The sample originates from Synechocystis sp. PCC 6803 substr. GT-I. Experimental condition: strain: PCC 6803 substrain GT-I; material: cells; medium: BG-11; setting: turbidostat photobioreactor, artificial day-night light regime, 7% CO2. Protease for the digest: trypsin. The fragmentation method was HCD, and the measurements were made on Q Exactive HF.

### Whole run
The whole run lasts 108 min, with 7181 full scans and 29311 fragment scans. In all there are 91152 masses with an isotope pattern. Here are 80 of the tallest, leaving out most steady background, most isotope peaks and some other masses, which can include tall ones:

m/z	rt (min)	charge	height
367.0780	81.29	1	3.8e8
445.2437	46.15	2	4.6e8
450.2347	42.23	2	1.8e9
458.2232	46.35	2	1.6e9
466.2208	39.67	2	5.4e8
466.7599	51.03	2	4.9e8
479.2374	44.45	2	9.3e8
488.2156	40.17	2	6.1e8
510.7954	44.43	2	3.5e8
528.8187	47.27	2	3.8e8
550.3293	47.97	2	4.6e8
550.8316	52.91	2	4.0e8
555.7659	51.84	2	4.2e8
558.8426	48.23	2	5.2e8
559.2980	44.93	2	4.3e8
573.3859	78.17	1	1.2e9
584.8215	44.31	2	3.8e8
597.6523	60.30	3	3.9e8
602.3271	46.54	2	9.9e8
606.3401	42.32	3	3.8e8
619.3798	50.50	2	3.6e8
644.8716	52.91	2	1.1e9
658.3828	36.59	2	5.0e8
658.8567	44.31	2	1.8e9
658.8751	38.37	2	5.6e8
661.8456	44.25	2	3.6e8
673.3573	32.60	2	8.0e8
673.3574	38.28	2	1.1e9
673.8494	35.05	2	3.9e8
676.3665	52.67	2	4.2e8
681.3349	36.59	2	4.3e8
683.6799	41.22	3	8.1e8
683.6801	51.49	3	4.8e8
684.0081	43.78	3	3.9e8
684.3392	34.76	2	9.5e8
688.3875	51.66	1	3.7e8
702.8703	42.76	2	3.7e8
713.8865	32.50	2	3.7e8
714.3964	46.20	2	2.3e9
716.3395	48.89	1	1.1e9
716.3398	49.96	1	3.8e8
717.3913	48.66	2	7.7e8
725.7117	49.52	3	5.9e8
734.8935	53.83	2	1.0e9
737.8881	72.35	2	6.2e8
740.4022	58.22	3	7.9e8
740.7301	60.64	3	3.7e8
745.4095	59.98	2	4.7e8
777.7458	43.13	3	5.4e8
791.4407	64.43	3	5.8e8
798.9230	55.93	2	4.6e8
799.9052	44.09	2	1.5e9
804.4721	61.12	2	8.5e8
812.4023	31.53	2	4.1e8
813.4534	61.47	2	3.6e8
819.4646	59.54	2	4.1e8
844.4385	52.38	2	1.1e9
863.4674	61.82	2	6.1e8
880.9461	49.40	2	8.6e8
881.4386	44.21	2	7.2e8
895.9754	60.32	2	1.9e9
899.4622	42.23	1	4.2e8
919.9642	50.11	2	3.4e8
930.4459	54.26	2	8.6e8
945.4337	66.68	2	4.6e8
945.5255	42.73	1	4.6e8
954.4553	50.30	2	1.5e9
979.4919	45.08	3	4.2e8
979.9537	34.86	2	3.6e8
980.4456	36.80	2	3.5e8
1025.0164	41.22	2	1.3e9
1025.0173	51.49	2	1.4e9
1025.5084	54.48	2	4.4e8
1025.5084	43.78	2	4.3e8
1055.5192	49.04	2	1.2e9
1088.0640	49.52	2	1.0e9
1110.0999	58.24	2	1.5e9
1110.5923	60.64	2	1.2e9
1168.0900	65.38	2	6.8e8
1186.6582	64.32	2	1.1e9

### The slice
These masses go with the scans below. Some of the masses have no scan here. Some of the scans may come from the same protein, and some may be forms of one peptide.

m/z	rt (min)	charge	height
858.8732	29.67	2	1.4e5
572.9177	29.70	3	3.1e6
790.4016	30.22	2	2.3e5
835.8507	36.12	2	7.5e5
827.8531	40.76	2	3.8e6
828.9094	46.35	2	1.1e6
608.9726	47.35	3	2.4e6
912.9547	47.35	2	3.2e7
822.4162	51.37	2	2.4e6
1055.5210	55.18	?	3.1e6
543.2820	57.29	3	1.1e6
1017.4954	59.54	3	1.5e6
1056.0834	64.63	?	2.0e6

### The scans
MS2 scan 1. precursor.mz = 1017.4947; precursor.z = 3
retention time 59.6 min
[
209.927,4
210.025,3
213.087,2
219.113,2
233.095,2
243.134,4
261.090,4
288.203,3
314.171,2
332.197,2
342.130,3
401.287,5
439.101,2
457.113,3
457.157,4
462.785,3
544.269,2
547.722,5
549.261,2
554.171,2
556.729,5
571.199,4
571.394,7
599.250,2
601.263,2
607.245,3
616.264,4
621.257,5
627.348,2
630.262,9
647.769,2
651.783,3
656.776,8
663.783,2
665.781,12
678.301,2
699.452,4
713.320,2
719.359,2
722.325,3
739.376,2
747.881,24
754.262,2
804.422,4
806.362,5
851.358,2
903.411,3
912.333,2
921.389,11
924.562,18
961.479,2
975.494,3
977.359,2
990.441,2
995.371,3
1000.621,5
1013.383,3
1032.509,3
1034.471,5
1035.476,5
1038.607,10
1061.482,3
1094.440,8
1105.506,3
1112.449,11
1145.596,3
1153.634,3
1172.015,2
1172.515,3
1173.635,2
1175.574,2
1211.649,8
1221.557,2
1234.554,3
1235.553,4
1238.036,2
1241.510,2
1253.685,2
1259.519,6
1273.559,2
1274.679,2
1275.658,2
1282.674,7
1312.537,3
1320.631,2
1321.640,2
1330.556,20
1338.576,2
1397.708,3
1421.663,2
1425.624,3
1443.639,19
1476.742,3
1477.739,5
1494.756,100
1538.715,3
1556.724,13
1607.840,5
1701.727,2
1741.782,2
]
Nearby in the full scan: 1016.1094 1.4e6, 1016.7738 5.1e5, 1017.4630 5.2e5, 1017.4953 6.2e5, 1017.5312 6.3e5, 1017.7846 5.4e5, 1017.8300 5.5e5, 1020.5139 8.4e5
Peak annotations: 288.203 [y2 +LR], 401.287 [y3 +L], 571.394 [y5 +GL], 699.452 [y6 +Q], 924.562 [y8 +PQ], 462.785 [y8++], 1038.607 [y9 +N], 1153.634 [y10 +D], 1282.674 [y11 +E], 1397.708 [y12 +D], 1494.756 [y13 +P], 747.881 [y13++], 1607.840 [y14 +I], 804.422 [y14++], 754.262 [b6], 912.333 [b8 +GT], 1013.383 [b9 +T], 1112.449 [b10 +V], 556.729 [b10++], 1259.519 [b11 +F], 630.262 [b11++], 1330.556 [b12 +A], 665.781 [b12++], 1443.639 [b13 +L], 722.325 [b13++], 1556.724 [b14 +I], 1476.742 [y13-H2O], 1477.739 [y13-NH3], 995.371 [b9-H2O], 1094.440 [b10-H2O], 547.722 [b10-H2O++], 1241.510 [b11-H2O], 621.257 [b11-H2O++], 1312.537 [b12-H2O], 656.776 [b12-H2O++], 1425.624 [b13-H2O], 713.320 [b13-H2O++], 1538.715 [b14-H2O], 213.087 [internal-PD], 219.113 [internal-FA], 332.197 [internal-FAL], 342.130 [internal-PDE], 457.157 [internal-PDED], 571.199 [internal-PDEDN]
Matches:
- EDENHEGTTVFALIPDEDNPQQGLLLR: 0.99

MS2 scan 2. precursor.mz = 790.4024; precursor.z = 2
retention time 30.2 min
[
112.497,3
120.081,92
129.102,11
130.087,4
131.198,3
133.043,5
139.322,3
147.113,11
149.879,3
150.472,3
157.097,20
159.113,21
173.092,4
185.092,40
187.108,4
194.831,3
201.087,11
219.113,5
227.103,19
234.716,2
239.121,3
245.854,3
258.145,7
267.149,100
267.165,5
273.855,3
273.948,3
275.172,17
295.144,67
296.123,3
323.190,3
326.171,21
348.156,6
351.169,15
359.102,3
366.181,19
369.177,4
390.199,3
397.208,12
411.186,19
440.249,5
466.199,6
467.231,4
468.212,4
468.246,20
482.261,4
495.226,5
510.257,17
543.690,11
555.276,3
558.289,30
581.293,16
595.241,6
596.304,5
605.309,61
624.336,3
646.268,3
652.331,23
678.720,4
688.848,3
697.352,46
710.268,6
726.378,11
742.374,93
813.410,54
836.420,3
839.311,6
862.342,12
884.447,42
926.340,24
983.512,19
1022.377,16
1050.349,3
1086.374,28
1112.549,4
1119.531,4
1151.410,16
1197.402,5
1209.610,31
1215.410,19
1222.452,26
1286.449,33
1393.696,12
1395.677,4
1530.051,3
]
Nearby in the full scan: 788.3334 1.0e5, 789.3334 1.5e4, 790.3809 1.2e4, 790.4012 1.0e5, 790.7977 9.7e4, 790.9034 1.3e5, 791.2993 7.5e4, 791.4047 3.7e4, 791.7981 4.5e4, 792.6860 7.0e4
Peak annotations: 147.113 [y1 +K], 275.172 [y2 +Q], 390.199 [y3 +D], 558.289 [y5 +PA], 742.374 [y7 +PS], 813.410 [y8 +A], 884.447 [y9 +A], 983.512 [y10 +V], 1112.549 [y11 +E], 1209.610 [y12 +P], 605.309 [y12++], 1393.696 [y14 +PS], 697.352 [y14++], 187.108 [b2 +SV], 468.246 [b5 +PSP], 129.102 [y1-H2O], 130.087 [y1-NH3], 258.145 [y2-NH3], 596.304 [y12-H2O++], 159.113 [a2], 440.249 [a5], 326.171 [internal-PEV], 397.208 [internal-PEVA], 411.186 [internal-PSPE], 468.212 [internal-PSPAD], 510.257 [internal-PSPEV], 581.293 [internal-PSPEVA]
Matches:
- SVPSPEVAAPSPADQK: 0.99

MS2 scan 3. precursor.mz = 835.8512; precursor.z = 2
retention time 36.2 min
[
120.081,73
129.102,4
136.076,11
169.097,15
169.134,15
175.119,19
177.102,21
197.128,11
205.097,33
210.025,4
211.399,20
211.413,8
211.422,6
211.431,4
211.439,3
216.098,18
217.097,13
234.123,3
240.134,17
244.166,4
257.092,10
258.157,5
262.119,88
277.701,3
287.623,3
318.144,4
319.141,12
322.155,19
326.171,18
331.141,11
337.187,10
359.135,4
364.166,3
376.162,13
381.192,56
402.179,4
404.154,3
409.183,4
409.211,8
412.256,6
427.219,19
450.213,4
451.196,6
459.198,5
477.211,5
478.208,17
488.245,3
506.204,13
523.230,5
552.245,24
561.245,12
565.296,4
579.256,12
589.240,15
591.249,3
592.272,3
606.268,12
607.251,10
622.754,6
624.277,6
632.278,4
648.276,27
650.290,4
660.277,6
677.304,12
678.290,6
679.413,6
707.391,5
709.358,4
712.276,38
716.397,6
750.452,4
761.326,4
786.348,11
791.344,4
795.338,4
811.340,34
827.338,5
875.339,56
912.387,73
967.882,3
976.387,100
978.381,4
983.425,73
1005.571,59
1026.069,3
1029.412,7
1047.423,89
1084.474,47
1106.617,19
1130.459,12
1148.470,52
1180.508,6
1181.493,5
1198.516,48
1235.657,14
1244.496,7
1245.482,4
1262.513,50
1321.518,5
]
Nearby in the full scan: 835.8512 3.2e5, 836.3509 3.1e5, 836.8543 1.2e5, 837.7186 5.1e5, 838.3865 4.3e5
Peak annotations: 175.119 [y1 +R], 322.155 [y2 +M[+15.9949]], 451.196 [y3 +E], 552.245 [y4 +T], 712.276 [y5 +C[+57.0215]], 875.339 [y6 +Y], 976.387 [y7 +T], 1047.423 [y8 +A], 1148.470 [y9 +T], 1262.513 [y10 +N], 205.097 [b2 +FG], 262.119 [b3 +G], 409.183 [b4 +F], 523.230 [b5 +N], 624.277 [b6 +T], 258.157 [y2-CH4SO], 488.245 [y4-CH4SO], 648.276 [y5-CH4SO], 811.340 [y6-CH4SO], 912.387 [y7-CH4SO], 983.425 [y8-CH4SO], 1029.412 [y8-H2O], 1084.474 [y9-CH4SO], 1130.459 [y9-H2O], 1198.516 [y10-CH4SO], 1244.496 [y10-H2O], 1245.482 [y10-NH3], 622.754 [y10-H2O++], 506.204 [b5-NH3], 606.268 [b6-H2O], 607.251 [b6-NH3], 677.304 [b7-H2O], 678.290 [b7-NH3], 177.102 [a2], 234.123 [a3], 381.192 [a4], 827.338 [prec-NH3++], 216.098 [internal-NT], 319.141 [internal-GFN], 376.162 [internal-GGFN], 120.081 [immonium F], 136.076 [immonium Y]
Matches:
- FGGFNTATYC[+57.0215]TEM[+15.9949]R: 0.99

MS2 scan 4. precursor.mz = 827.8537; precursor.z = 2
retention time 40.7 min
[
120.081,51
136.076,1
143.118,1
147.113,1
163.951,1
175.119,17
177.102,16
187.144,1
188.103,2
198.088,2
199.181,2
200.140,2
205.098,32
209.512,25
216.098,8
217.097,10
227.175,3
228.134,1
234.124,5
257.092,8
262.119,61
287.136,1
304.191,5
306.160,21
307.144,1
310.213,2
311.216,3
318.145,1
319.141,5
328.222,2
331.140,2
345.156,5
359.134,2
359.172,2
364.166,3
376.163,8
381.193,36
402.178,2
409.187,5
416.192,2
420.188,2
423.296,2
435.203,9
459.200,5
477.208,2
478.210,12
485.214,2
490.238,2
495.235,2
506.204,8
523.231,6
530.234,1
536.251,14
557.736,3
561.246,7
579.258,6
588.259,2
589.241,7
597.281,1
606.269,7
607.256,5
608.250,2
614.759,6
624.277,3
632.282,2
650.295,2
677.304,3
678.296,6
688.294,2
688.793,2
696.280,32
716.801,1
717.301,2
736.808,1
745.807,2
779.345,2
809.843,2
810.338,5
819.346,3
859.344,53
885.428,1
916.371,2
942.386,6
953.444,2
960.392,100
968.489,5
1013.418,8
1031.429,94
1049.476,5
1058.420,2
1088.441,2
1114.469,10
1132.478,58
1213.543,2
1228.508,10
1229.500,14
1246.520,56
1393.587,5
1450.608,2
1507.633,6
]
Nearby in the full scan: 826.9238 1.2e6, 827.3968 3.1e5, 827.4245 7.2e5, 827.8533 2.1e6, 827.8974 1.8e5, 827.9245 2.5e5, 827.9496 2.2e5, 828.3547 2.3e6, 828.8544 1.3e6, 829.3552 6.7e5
Against scan 3, this peptide measures about 15.99 Da lighter. Shared peaks include scan 3's b2, b3, b4, b5, b6 and y1. Shifted by that mass: scan 3's y2 to 306.160, y3 to 435.203, y4 to 536.251, y5 to 696.280, y6 to 859.344.
Peak annotations: 175.119 [y1 +R], 306.160 [y2 +M], 435.203 [y3 +E], 536.251 [y4 +T], 696.280 [y5 +C[+57.0215]], 859.344 [y6 +Y], 960.392 [y7 +T], 1031.429 [y8 +A], 1132.478 [y9 +T], 1246.520 [y10 +N], 1393.587 [y11 +F], 1450.608 [y12 +G], 1507.633 [y13 +G], 205.098 [b2 +FG], 262.119 [b3 +G], 409.187 [b4 +F], 523.231 [b5 +N], 624.277 [b6 +T], 1013.418 [y8-H2O], 1114.469 [y9-H2O], 557.736 [y9-H2O++], 1228.508 [y10-H2O], 1229.500 [y10-NH3], 614.759 [y10-H2O++], 688.294 [y11-H2O++], 716.801 [y12-H2O++], 717.301 [y12-NH3++], 745.807 [y13-NH3++], 506.204 [b5-NH3], 606.269 [b6-H2O], 607.256 [b6-NH3], 677.304 [b7-H2O], 177.102 [a2], 234.124 [a3], 381.193 [a4], 495.235 [a5], 819.346 [prec-NH3++], 188.103 [internal-NT-CO], 198.088 [internal-NT-H2O], 216.098 [internal-NT], 287.136 [internal-NTA], 319.141 [internal-GFN], 376.163 [internal-GGFN], 420.188 [internal-GFNT], 120.081 [immonium F], 136.076 [immonium Y], 688.793 [y11-H2O++ M+1]
Matches:
- FGGFNTATYC[+57.0215]TEMR: 0.99

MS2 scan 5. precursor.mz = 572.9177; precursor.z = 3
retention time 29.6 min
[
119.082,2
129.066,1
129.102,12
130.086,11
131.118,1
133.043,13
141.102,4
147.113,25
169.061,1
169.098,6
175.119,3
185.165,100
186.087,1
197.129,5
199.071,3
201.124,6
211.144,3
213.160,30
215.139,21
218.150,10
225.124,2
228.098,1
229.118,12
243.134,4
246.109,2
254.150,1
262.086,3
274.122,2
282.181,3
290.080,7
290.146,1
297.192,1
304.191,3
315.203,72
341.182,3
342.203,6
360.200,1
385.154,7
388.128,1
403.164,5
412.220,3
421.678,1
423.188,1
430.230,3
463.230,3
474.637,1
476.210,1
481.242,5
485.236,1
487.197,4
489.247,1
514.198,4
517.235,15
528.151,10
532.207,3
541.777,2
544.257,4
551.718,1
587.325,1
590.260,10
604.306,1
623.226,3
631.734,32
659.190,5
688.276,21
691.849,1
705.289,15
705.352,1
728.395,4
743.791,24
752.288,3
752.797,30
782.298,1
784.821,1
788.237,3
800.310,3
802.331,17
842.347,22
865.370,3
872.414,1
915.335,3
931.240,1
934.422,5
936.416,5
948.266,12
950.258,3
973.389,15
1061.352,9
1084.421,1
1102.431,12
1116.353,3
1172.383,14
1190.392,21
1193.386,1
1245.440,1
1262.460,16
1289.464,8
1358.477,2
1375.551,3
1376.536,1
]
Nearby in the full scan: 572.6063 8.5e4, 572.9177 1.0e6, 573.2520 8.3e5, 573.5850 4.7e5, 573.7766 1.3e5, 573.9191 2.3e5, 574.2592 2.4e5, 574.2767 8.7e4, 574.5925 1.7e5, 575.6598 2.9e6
Peak annotations: 147.113 [y1 +K], 218.150 [y2 +A], 315.203 [y3 +P], 430.230 [y4 +D], 590.260 [y5 +C[+57.0215]], 705.289 [y6 +D], 842.347 [y7 +H], 421.678 [y7++], 973.389 [y8 +M], 487.197 [y8++], 1102.431 [y9 +E], 551.718 [y9++], 1262.460 [y10 +C[+57.0215]], 631.734 [y10++], 1375.551 [y11 +I], 688.276 [y11++], 752.797 [y12++ +E], 802.331 [y13++ +V], 213.160 [b2 +IV], 342.203 [b3 +E], 129.102 [y1-H2O], 130.086 [y1-NH3], 201.124 [y2-NH3], 297.192 [y3-H2O], 412.220 [y4-H2O], 1084.421 [y9-H2O], 1245.440 [y10-NH3], 623.226 [y10-NH3++], 743.791 [y12-H2O++], 185.165 [a2], 141.102 [internal-PA-CO], 169.098 [internal-PA], 215.139 [internal-EI-CO], 225.124 [internal-EI-H2O], 229.118 [internal-VE], 243.134 [internal-EI], 262.086 [internal-C[+57.0215]E-CO], 274.122 [internal-IC[+57.0215]], 290.080 [internal-C[+57.0215]E], 385.154 [internal-EIC[+57.0215]-H2O], 403.164 [internal-EIC[+57.0215]], 528.151 [internal-HDC[+57.0215]D], 532.207 [internal-EIC[+57.0215]E], 133.043 [immonium C(cam)]
Matches:
- IVEIC[+57.0215]EMHDC[+57.0215]DPAK: 0.99

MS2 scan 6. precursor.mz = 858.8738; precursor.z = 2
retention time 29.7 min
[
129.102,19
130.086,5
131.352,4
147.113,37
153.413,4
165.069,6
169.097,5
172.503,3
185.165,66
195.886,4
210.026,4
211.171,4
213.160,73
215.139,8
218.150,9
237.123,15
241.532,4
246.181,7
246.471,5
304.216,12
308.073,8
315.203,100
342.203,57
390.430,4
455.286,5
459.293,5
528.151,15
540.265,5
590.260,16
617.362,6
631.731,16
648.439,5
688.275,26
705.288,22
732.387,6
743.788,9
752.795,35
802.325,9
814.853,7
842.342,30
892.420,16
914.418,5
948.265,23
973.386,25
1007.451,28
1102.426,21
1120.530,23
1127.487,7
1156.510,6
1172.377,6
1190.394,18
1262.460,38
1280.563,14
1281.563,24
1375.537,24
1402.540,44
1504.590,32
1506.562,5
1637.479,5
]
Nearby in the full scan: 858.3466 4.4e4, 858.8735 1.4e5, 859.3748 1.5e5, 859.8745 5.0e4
Same neutral mass as scan 5, in a different charge state and at about the same time. Shared peaks include that scan's y8, y9, y10, y10++, y11, y11++, y12++ and y13++.
Peak annotations: 147.113 [y1 +K], 218.150 [y2 +A], 315.203 [y3 +P], 590.260 [y5 +C[+57.0215]D], 705.288 [y6 +D], 842.342 [y7 +H], 973.386 [y8 +M], 1102.426 [y9 +E], 1262.460 [y10 +C[+57.0215]], 631.731 [y10++], 1375.537 [y11 +I], 688.275 [y11++], 1504.590 [y12 +E], 752.795 [y12++], 802.325 [y13++ +V], 213.160 [b2 +IV], 342.203 [b3 +E], 455.286 [b4 +I], 1127.487 [b9], 1402.540 [b11 +C[+57.0215]D], 129.102 [y1-H2O], 130.086 [y1-NH3], 743.788 [y12-H2O++], 185.165 [a2], 169.097 [internal-PA], 528.151 [internal-HDC[+57.0215]D]
Matches:
- IVEIC[+57.0215]EMHDC[+57.0215]DPAK: 0.99
Likely also present: M[+15.9949]C[+57.0215]QC[+57.0215]LDC[+57.0215]DASNVVK, 2+, precursor 858.35. Ions: 246.181 [y2], 308.073 [b2], 459.293 [y4], 617.362 [y6], 732.387 [y7], 892.420 [y8], 1007.451 [y9], 1120.530 [y10], 1280.563 [y11]

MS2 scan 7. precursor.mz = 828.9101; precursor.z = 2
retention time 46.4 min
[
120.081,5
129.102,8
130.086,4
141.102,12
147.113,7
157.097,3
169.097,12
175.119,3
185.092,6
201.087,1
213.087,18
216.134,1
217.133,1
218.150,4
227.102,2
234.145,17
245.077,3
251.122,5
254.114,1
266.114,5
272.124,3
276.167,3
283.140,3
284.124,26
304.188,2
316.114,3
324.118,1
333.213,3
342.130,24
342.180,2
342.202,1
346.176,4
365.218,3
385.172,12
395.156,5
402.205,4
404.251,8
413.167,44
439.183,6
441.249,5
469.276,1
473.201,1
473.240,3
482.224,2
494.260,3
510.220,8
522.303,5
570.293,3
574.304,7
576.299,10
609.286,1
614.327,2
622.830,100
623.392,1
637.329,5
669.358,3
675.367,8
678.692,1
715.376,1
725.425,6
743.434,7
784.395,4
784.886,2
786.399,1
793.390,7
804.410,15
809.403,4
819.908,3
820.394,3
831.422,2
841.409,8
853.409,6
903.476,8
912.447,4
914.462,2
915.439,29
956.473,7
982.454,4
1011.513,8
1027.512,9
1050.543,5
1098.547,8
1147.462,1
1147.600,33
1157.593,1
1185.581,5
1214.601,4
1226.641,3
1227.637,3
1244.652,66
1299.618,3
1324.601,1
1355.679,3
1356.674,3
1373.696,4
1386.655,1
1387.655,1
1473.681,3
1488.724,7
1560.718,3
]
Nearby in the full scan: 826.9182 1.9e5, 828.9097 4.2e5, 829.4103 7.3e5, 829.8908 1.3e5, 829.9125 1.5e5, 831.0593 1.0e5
Peak annotations: 147.113 [y1 +K], 234.145 [y2 +S], 333.213 [y3 +V], 404.251 [y4 +A], 576.299 [y6 +GD], 675.367 [y7 +V], 804.410 [y8 +E], 903.476 [y9 +V], 1050.543 [y10 +F], 1147.600 [y11 +P], 574.304 [y11++], 1244.652 [y12 +P], 622.830 [y12++], 1373.696 [y13 +E], 1488.724 [y14 +D], 793.390 [y15++ +P], 169.097 [b2 +AP], 284.124 [b3 +D], 413.167 [b4 +E], 510.220 [b5 +P], 853.409 [b8 +PFV], 982.454 [b9 +E], 1324.601 [b13], 129.102 [y1-H2O], 130.086 [y1-NH3], 216.134 [y2-H2O], 786.399 [y8-H2O], 1226.641 [y12-H2O], 1355.679 [y13-H2O], 1356.674 [y13-NH3], 266.114 [b3-H2O], 395.156 [b4-H2O], 141.102 [a2], 385.172 [a4], 482.224 [a5], 819.908 [prec-H2O++], 820.394 [prec-NH3++], 157.097 [internal-VG], 185.092 [internal-PD-CO], 213.087 [internal-PD], 227.102 [internal-EP], 245.077 [internal-DE], 272.124 [internal-VGD], 324.118 [internal-PDE-H2O], 342.130 [internal-PDE], 342.180 [internal-PPF], 439.183 [internal-PDEP], 441.249 [internal-PPFV], 473.240 [internal-PFVE], 570.293 [internal-PPFVE], 669.358 [internal-PPFVEV], 120.081 [immonium F], 1227.637 [y12-H2O M+1]
Matches:
- APDEPPFVEVGDAVSK: 0.99

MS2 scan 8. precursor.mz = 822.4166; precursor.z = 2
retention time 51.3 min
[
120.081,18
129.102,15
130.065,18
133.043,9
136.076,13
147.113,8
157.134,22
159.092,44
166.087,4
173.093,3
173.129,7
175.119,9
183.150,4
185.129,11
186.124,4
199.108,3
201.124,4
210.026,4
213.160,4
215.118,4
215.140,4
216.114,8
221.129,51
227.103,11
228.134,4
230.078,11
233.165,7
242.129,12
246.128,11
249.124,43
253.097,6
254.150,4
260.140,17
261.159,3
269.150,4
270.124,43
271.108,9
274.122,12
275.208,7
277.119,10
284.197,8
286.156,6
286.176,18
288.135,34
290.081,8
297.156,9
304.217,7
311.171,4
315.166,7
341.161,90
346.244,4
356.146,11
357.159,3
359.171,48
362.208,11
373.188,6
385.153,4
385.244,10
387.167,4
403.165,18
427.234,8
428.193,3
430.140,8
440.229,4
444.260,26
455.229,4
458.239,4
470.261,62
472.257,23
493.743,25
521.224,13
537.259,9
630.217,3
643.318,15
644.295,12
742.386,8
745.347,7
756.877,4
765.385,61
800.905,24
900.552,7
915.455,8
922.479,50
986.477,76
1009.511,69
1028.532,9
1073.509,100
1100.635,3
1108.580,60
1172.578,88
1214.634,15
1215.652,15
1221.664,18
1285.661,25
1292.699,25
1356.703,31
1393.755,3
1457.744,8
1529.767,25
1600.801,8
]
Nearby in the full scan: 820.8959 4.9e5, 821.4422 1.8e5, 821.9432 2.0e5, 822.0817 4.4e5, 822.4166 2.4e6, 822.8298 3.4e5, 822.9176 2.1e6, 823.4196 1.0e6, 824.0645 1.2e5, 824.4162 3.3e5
Peak annotations: 175.119 [y1 +R], 643.318 [y5], 742.386 [y6 +V], 986.477 [y8 +PM[+15.9949]], 493.743 [y8++], 1073.509 [y9 +S], 537.259 [y9++], 1172.578 [y10 +V], 1285.661 [y11 +I], 1356.703 [y12 +A], 1457.744 [y13 +T], 288.135 [b2 +WT], 359.171 [b3 +A], 472.257 [b4 +I], 922.479 [y8-CH4SO], 1009.511 [y9-CH4SO], 1108.580 [y10-CH4SO], 1221.664 [y11-CH4SO], 1292.699 [y12-CH4SO], 1393.755 [y13-CH4SO], 270.124 [b2-H2O], 341.161 [b3-H2O], 260.140 [a2], 444.260 [a4], 157.134 [internal-AI-CO], 173.093 [internal-TA], 185.129 [internal-AI], 213.160 [internal-IV], 221.129 [internal-TF-CO], 249.124 [internal-TF], 284.197 [internal-AIV], 286.176 [internal-TAI], 385.244 [internal-TAIV], 120.081 [immonium F], 136.076 [immonium Y], 159.092 [immonium W]
Matches:
- WTAIVSPM[+15.9949]VGTFYR: 0.99

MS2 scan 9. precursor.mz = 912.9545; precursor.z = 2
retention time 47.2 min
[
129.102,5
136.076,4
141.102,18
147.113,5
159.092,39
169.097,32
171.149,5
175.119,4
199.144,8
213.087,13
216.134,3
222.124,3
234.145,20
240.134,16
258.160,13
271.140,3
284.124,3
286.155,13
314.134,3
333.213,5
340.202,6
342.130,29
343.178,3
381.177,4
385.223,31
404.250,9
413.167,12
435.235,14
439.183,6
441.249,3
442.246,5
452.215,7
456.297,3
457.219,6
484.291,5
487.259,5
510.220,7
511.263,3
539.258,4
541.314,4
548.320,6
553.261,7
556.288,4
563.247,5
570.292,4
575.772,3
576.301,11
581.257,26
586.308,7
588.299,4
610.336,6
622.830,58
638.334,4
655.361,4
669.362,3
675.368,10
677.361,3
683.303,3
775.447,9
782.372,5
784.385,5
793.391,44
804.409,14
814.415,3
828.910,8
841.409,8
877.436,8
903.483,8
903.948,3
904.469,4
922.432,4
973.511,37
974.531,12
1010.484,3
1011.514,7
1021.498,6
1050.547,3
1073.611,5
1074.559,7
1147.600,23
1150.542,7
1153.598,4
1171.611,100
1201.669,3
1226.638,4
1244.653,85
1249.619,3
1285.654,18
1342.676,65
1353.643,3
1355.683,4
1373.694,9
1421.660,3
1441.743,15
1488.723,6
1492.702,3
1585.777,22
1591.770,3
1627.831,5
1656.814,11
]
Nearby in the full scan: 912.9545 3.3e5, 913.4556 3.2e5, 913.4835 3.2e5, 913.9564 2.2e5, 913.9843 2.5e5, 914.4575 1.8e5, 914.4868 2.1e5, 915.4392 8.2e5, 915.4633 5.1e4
Compared with scan 7, this peptide measures about 168.09 Da heavier. Shared peaks include scan 7's y9, y10, y11, y12, y12++, y13, y14 and y15++. Moved by the same mass: that scan's b3 to 452.215 (b5 here), b4 to 581.257 (b6 here), b8 to 1021.498 (b10 here), b9 to 1150.542 (b11 here), b13 to 1492.702 (b15 here).
Peak annotations: 147.113 [y1 +K], 234.145 [y2 +S], 333.213 [y3 +V], 404.250 [y4 +A], 576.301 [y6 +GD], 675.368 [y7 +V], 804.409 [y8 +E], 903.483 [y9 +V], 1050.547 [y10 +F], 1147.600 [y11 +P], 1244.653 [y12 +P], 622.830 [y12++], 1373.694 [y13 +E], 1488.723 [y14 +D], 1585.777 [y15 +P], 793.391 [y15++], 1656.814 [y16 +A], 828.910 [y16++], 877.436 [y17++ +P], 169.097 [b2 +AP], 240.134 [b3 +A], 452.215 [b5 +PD], 581.257 [b6 +E], 922.432 [b9 +PPF], 1021.498 [b10 +V], 1150.542 [b11 +E], 1249.619 [b12 +V], 1421.660 [b14 +GD], 1492.702 [b15 +A], 1591.770 [b16 +V], 129.102 [y1-H2O], 216.134 [y2-H2O], 1226.638 [y12-H2O], 1355.683 [y13-H2O], 784.385 [y15-H2O++], 222.124 [b3-H2O], 563.247 [b6-H2O], 141.102 [a2], 553.261 [a6], 903.948 [prec-H2O++], 213.087 [internal-PD], 284.124 [internal-APD], 342.130 [internal-PDE], 381.177 [internal-PAPD], 413.167 [internal-APDE], 439.183 [internal-PDEP], 441.249 [internal-PPFV], 510.220 [internal-PAPDE], 570.292 [internal-PPFVE], 669.362 [internal-PPFVEV], 683.303 [internal-PDEPPF]
Matches:
- APAPDEPPFVEVGDAVSK: 0.99
Likely also present: VVWVGNPTPAQELPYR, 2+, precursor 913.48. Ions: 175.119 [y1], 199.144 [b2], 385.223 [b3], 435.235 [y3], 484.291 [b4], 541.314 [b5], 548.320 [y4], 655.361 [b6], 677.361 [y5], 973.511 [y8], 1074.559 [y9], 1171.611 [y10], 1285.654 [y11], 1342.676 [y12], 1441.743 [y13], 1627.831 [y14]

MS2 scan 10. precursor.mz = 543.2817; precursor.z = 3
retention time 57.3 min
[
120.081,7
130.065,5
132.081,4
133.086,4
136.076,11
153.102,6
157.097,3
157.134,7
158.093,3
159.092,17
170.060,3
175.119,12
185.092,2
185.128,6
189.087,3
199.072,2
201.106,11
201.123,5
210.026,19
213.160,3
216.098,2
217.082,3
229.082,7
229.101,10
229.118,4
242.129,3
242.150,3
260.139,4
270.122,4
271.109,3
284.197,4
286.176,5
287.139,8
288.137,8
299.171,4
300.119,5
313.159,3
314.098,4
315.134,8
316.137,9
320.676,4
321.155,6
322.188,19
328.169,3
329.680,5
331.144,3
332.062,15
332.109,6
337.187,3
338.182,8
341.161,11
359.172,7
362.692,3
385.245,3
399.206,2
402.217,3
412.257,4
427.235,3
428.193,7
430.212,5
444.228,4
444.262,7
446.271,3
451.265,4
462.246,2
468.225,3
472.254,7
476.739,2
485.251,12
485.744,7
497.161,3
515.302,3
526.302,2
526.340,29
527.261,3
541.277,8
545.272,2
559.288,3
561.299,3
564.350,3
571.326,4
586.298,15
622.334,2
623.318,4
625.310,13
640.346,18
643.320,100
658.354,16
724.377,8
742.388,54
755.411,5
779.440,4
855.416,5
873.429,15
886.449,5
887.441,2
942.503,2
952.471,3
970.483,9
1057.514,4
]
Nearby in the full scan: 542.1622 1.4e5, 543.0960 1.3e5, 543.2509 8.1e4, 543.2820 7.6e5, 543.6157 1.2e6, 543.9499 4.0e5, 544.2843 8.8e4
Against scan 8, this peptide measures about 16.00 Da lighter. Shared peaks include that scan's b2, b3, b4, y1, y5 and y6. Moved by the same mass, divided by the ion's charge: that scan's y8 to 970.483, y8++ to 485.744, y9 to 1057.514.
Peak annotations: 175.119 [y1 +R], 338.182 [y2 +Y], 485.251 [y3 +F], 586.298 [y4 +T], 643.320 [y5 +G], 742.388 [y6 +V], 873.429 [y7 +M], 970.483 [y8 +P], 485.744 [y8++], 1057.514 [y9 +S], 288.137 [b2 +WT], 359.172 [b3 +A], 472.254 [b4 +I], 571.326 [b5 +V], 658.354 [b6 +S], 755.411 [b7 +P], 886.449 [b8 +M], 158.093 [y1-NH3], 321.155 [y2-NH3], 468.225 [y3-NH3], 625.310 [y5-H2O], 313.159 [y5-H2O++], 724.377 [y6-H2O], 362.692 [y6-H2O++], 855.416 [y7-H2O], 952.471 [y8-H2O], 476.739 [y8-H2O++], 270.122 [b2-H2O], 341.161 [b3-H2O], 640.346 [b6-H2O], 260.139 [a2], 444.262 [a4], 157.097 [internal-VG], 157.134 [internal-AI-CO], 185.092 [internal-SP], 185.128 [internal-AI], 201.106 [internal-PM-CO], 213.160 [internal-IV], 229.101 [internal-PM], 284.197 [internal-AIV], 286.176 [internal-TAI], 328.169 [internal-PMV], 385.245 [internal-TAIV], 120.081 [immonium F], 136.076 [immonium Y], 159.092 [immonium W]
Matches:
- WTAIVSPMVGTFYR: 0.99

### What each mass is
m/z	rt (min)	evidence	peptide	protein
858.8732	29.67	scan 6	IVEIC[+57.0215]EMHDC[+57.0215]DPAK	cpcS2
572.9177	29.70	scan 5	IVEIC[+57.0215]EMHDC[+57.0215]DPAK	cpcS2
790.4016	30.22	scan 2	SVPSPEVAAPSPADQK	accB
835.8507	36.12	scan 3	FGGFNTATYC[+57.0215]TEM[+15.9949]R	cpcS2
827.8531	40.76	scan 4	FGGFNTATYC[+57.0215]TEMR	cpcS2
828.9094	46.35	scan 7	APDEPPFVEVGDAVSK	accB
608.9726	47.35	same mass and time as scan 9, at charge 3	APAPDEPPFVEVGDAVSK	accB
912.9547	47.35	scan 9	APAPDEPPFVEVGDAVSK	accB
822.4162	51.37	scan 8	WTAIVSPM[+15.9949]VGTFYR	accB
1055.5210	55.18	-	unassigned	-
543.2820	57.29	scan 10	WTAIVSPMVGTFYR	accB
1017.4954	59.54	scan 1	EDENHEGTTVFALIPDEDNPQQGLLLR	cpcS2
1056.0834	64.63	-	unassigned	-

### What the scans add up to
- Scans 1, 3, 4, 5 and 6: 3 peptides of Chromophore lyase CpcS/CpeS 2 (cpcS2, P73092). These scans cover residues 47-60, 78-104 and 158-171 of its 192 residues.
- Scans 2, 7, 8, 9 and 10: 4 peptides of Biotin carboxyl carrier protein of acetyl-CoA carboxylase (accB, Q55120). These scans cover residues 61-108 of its 154 residues.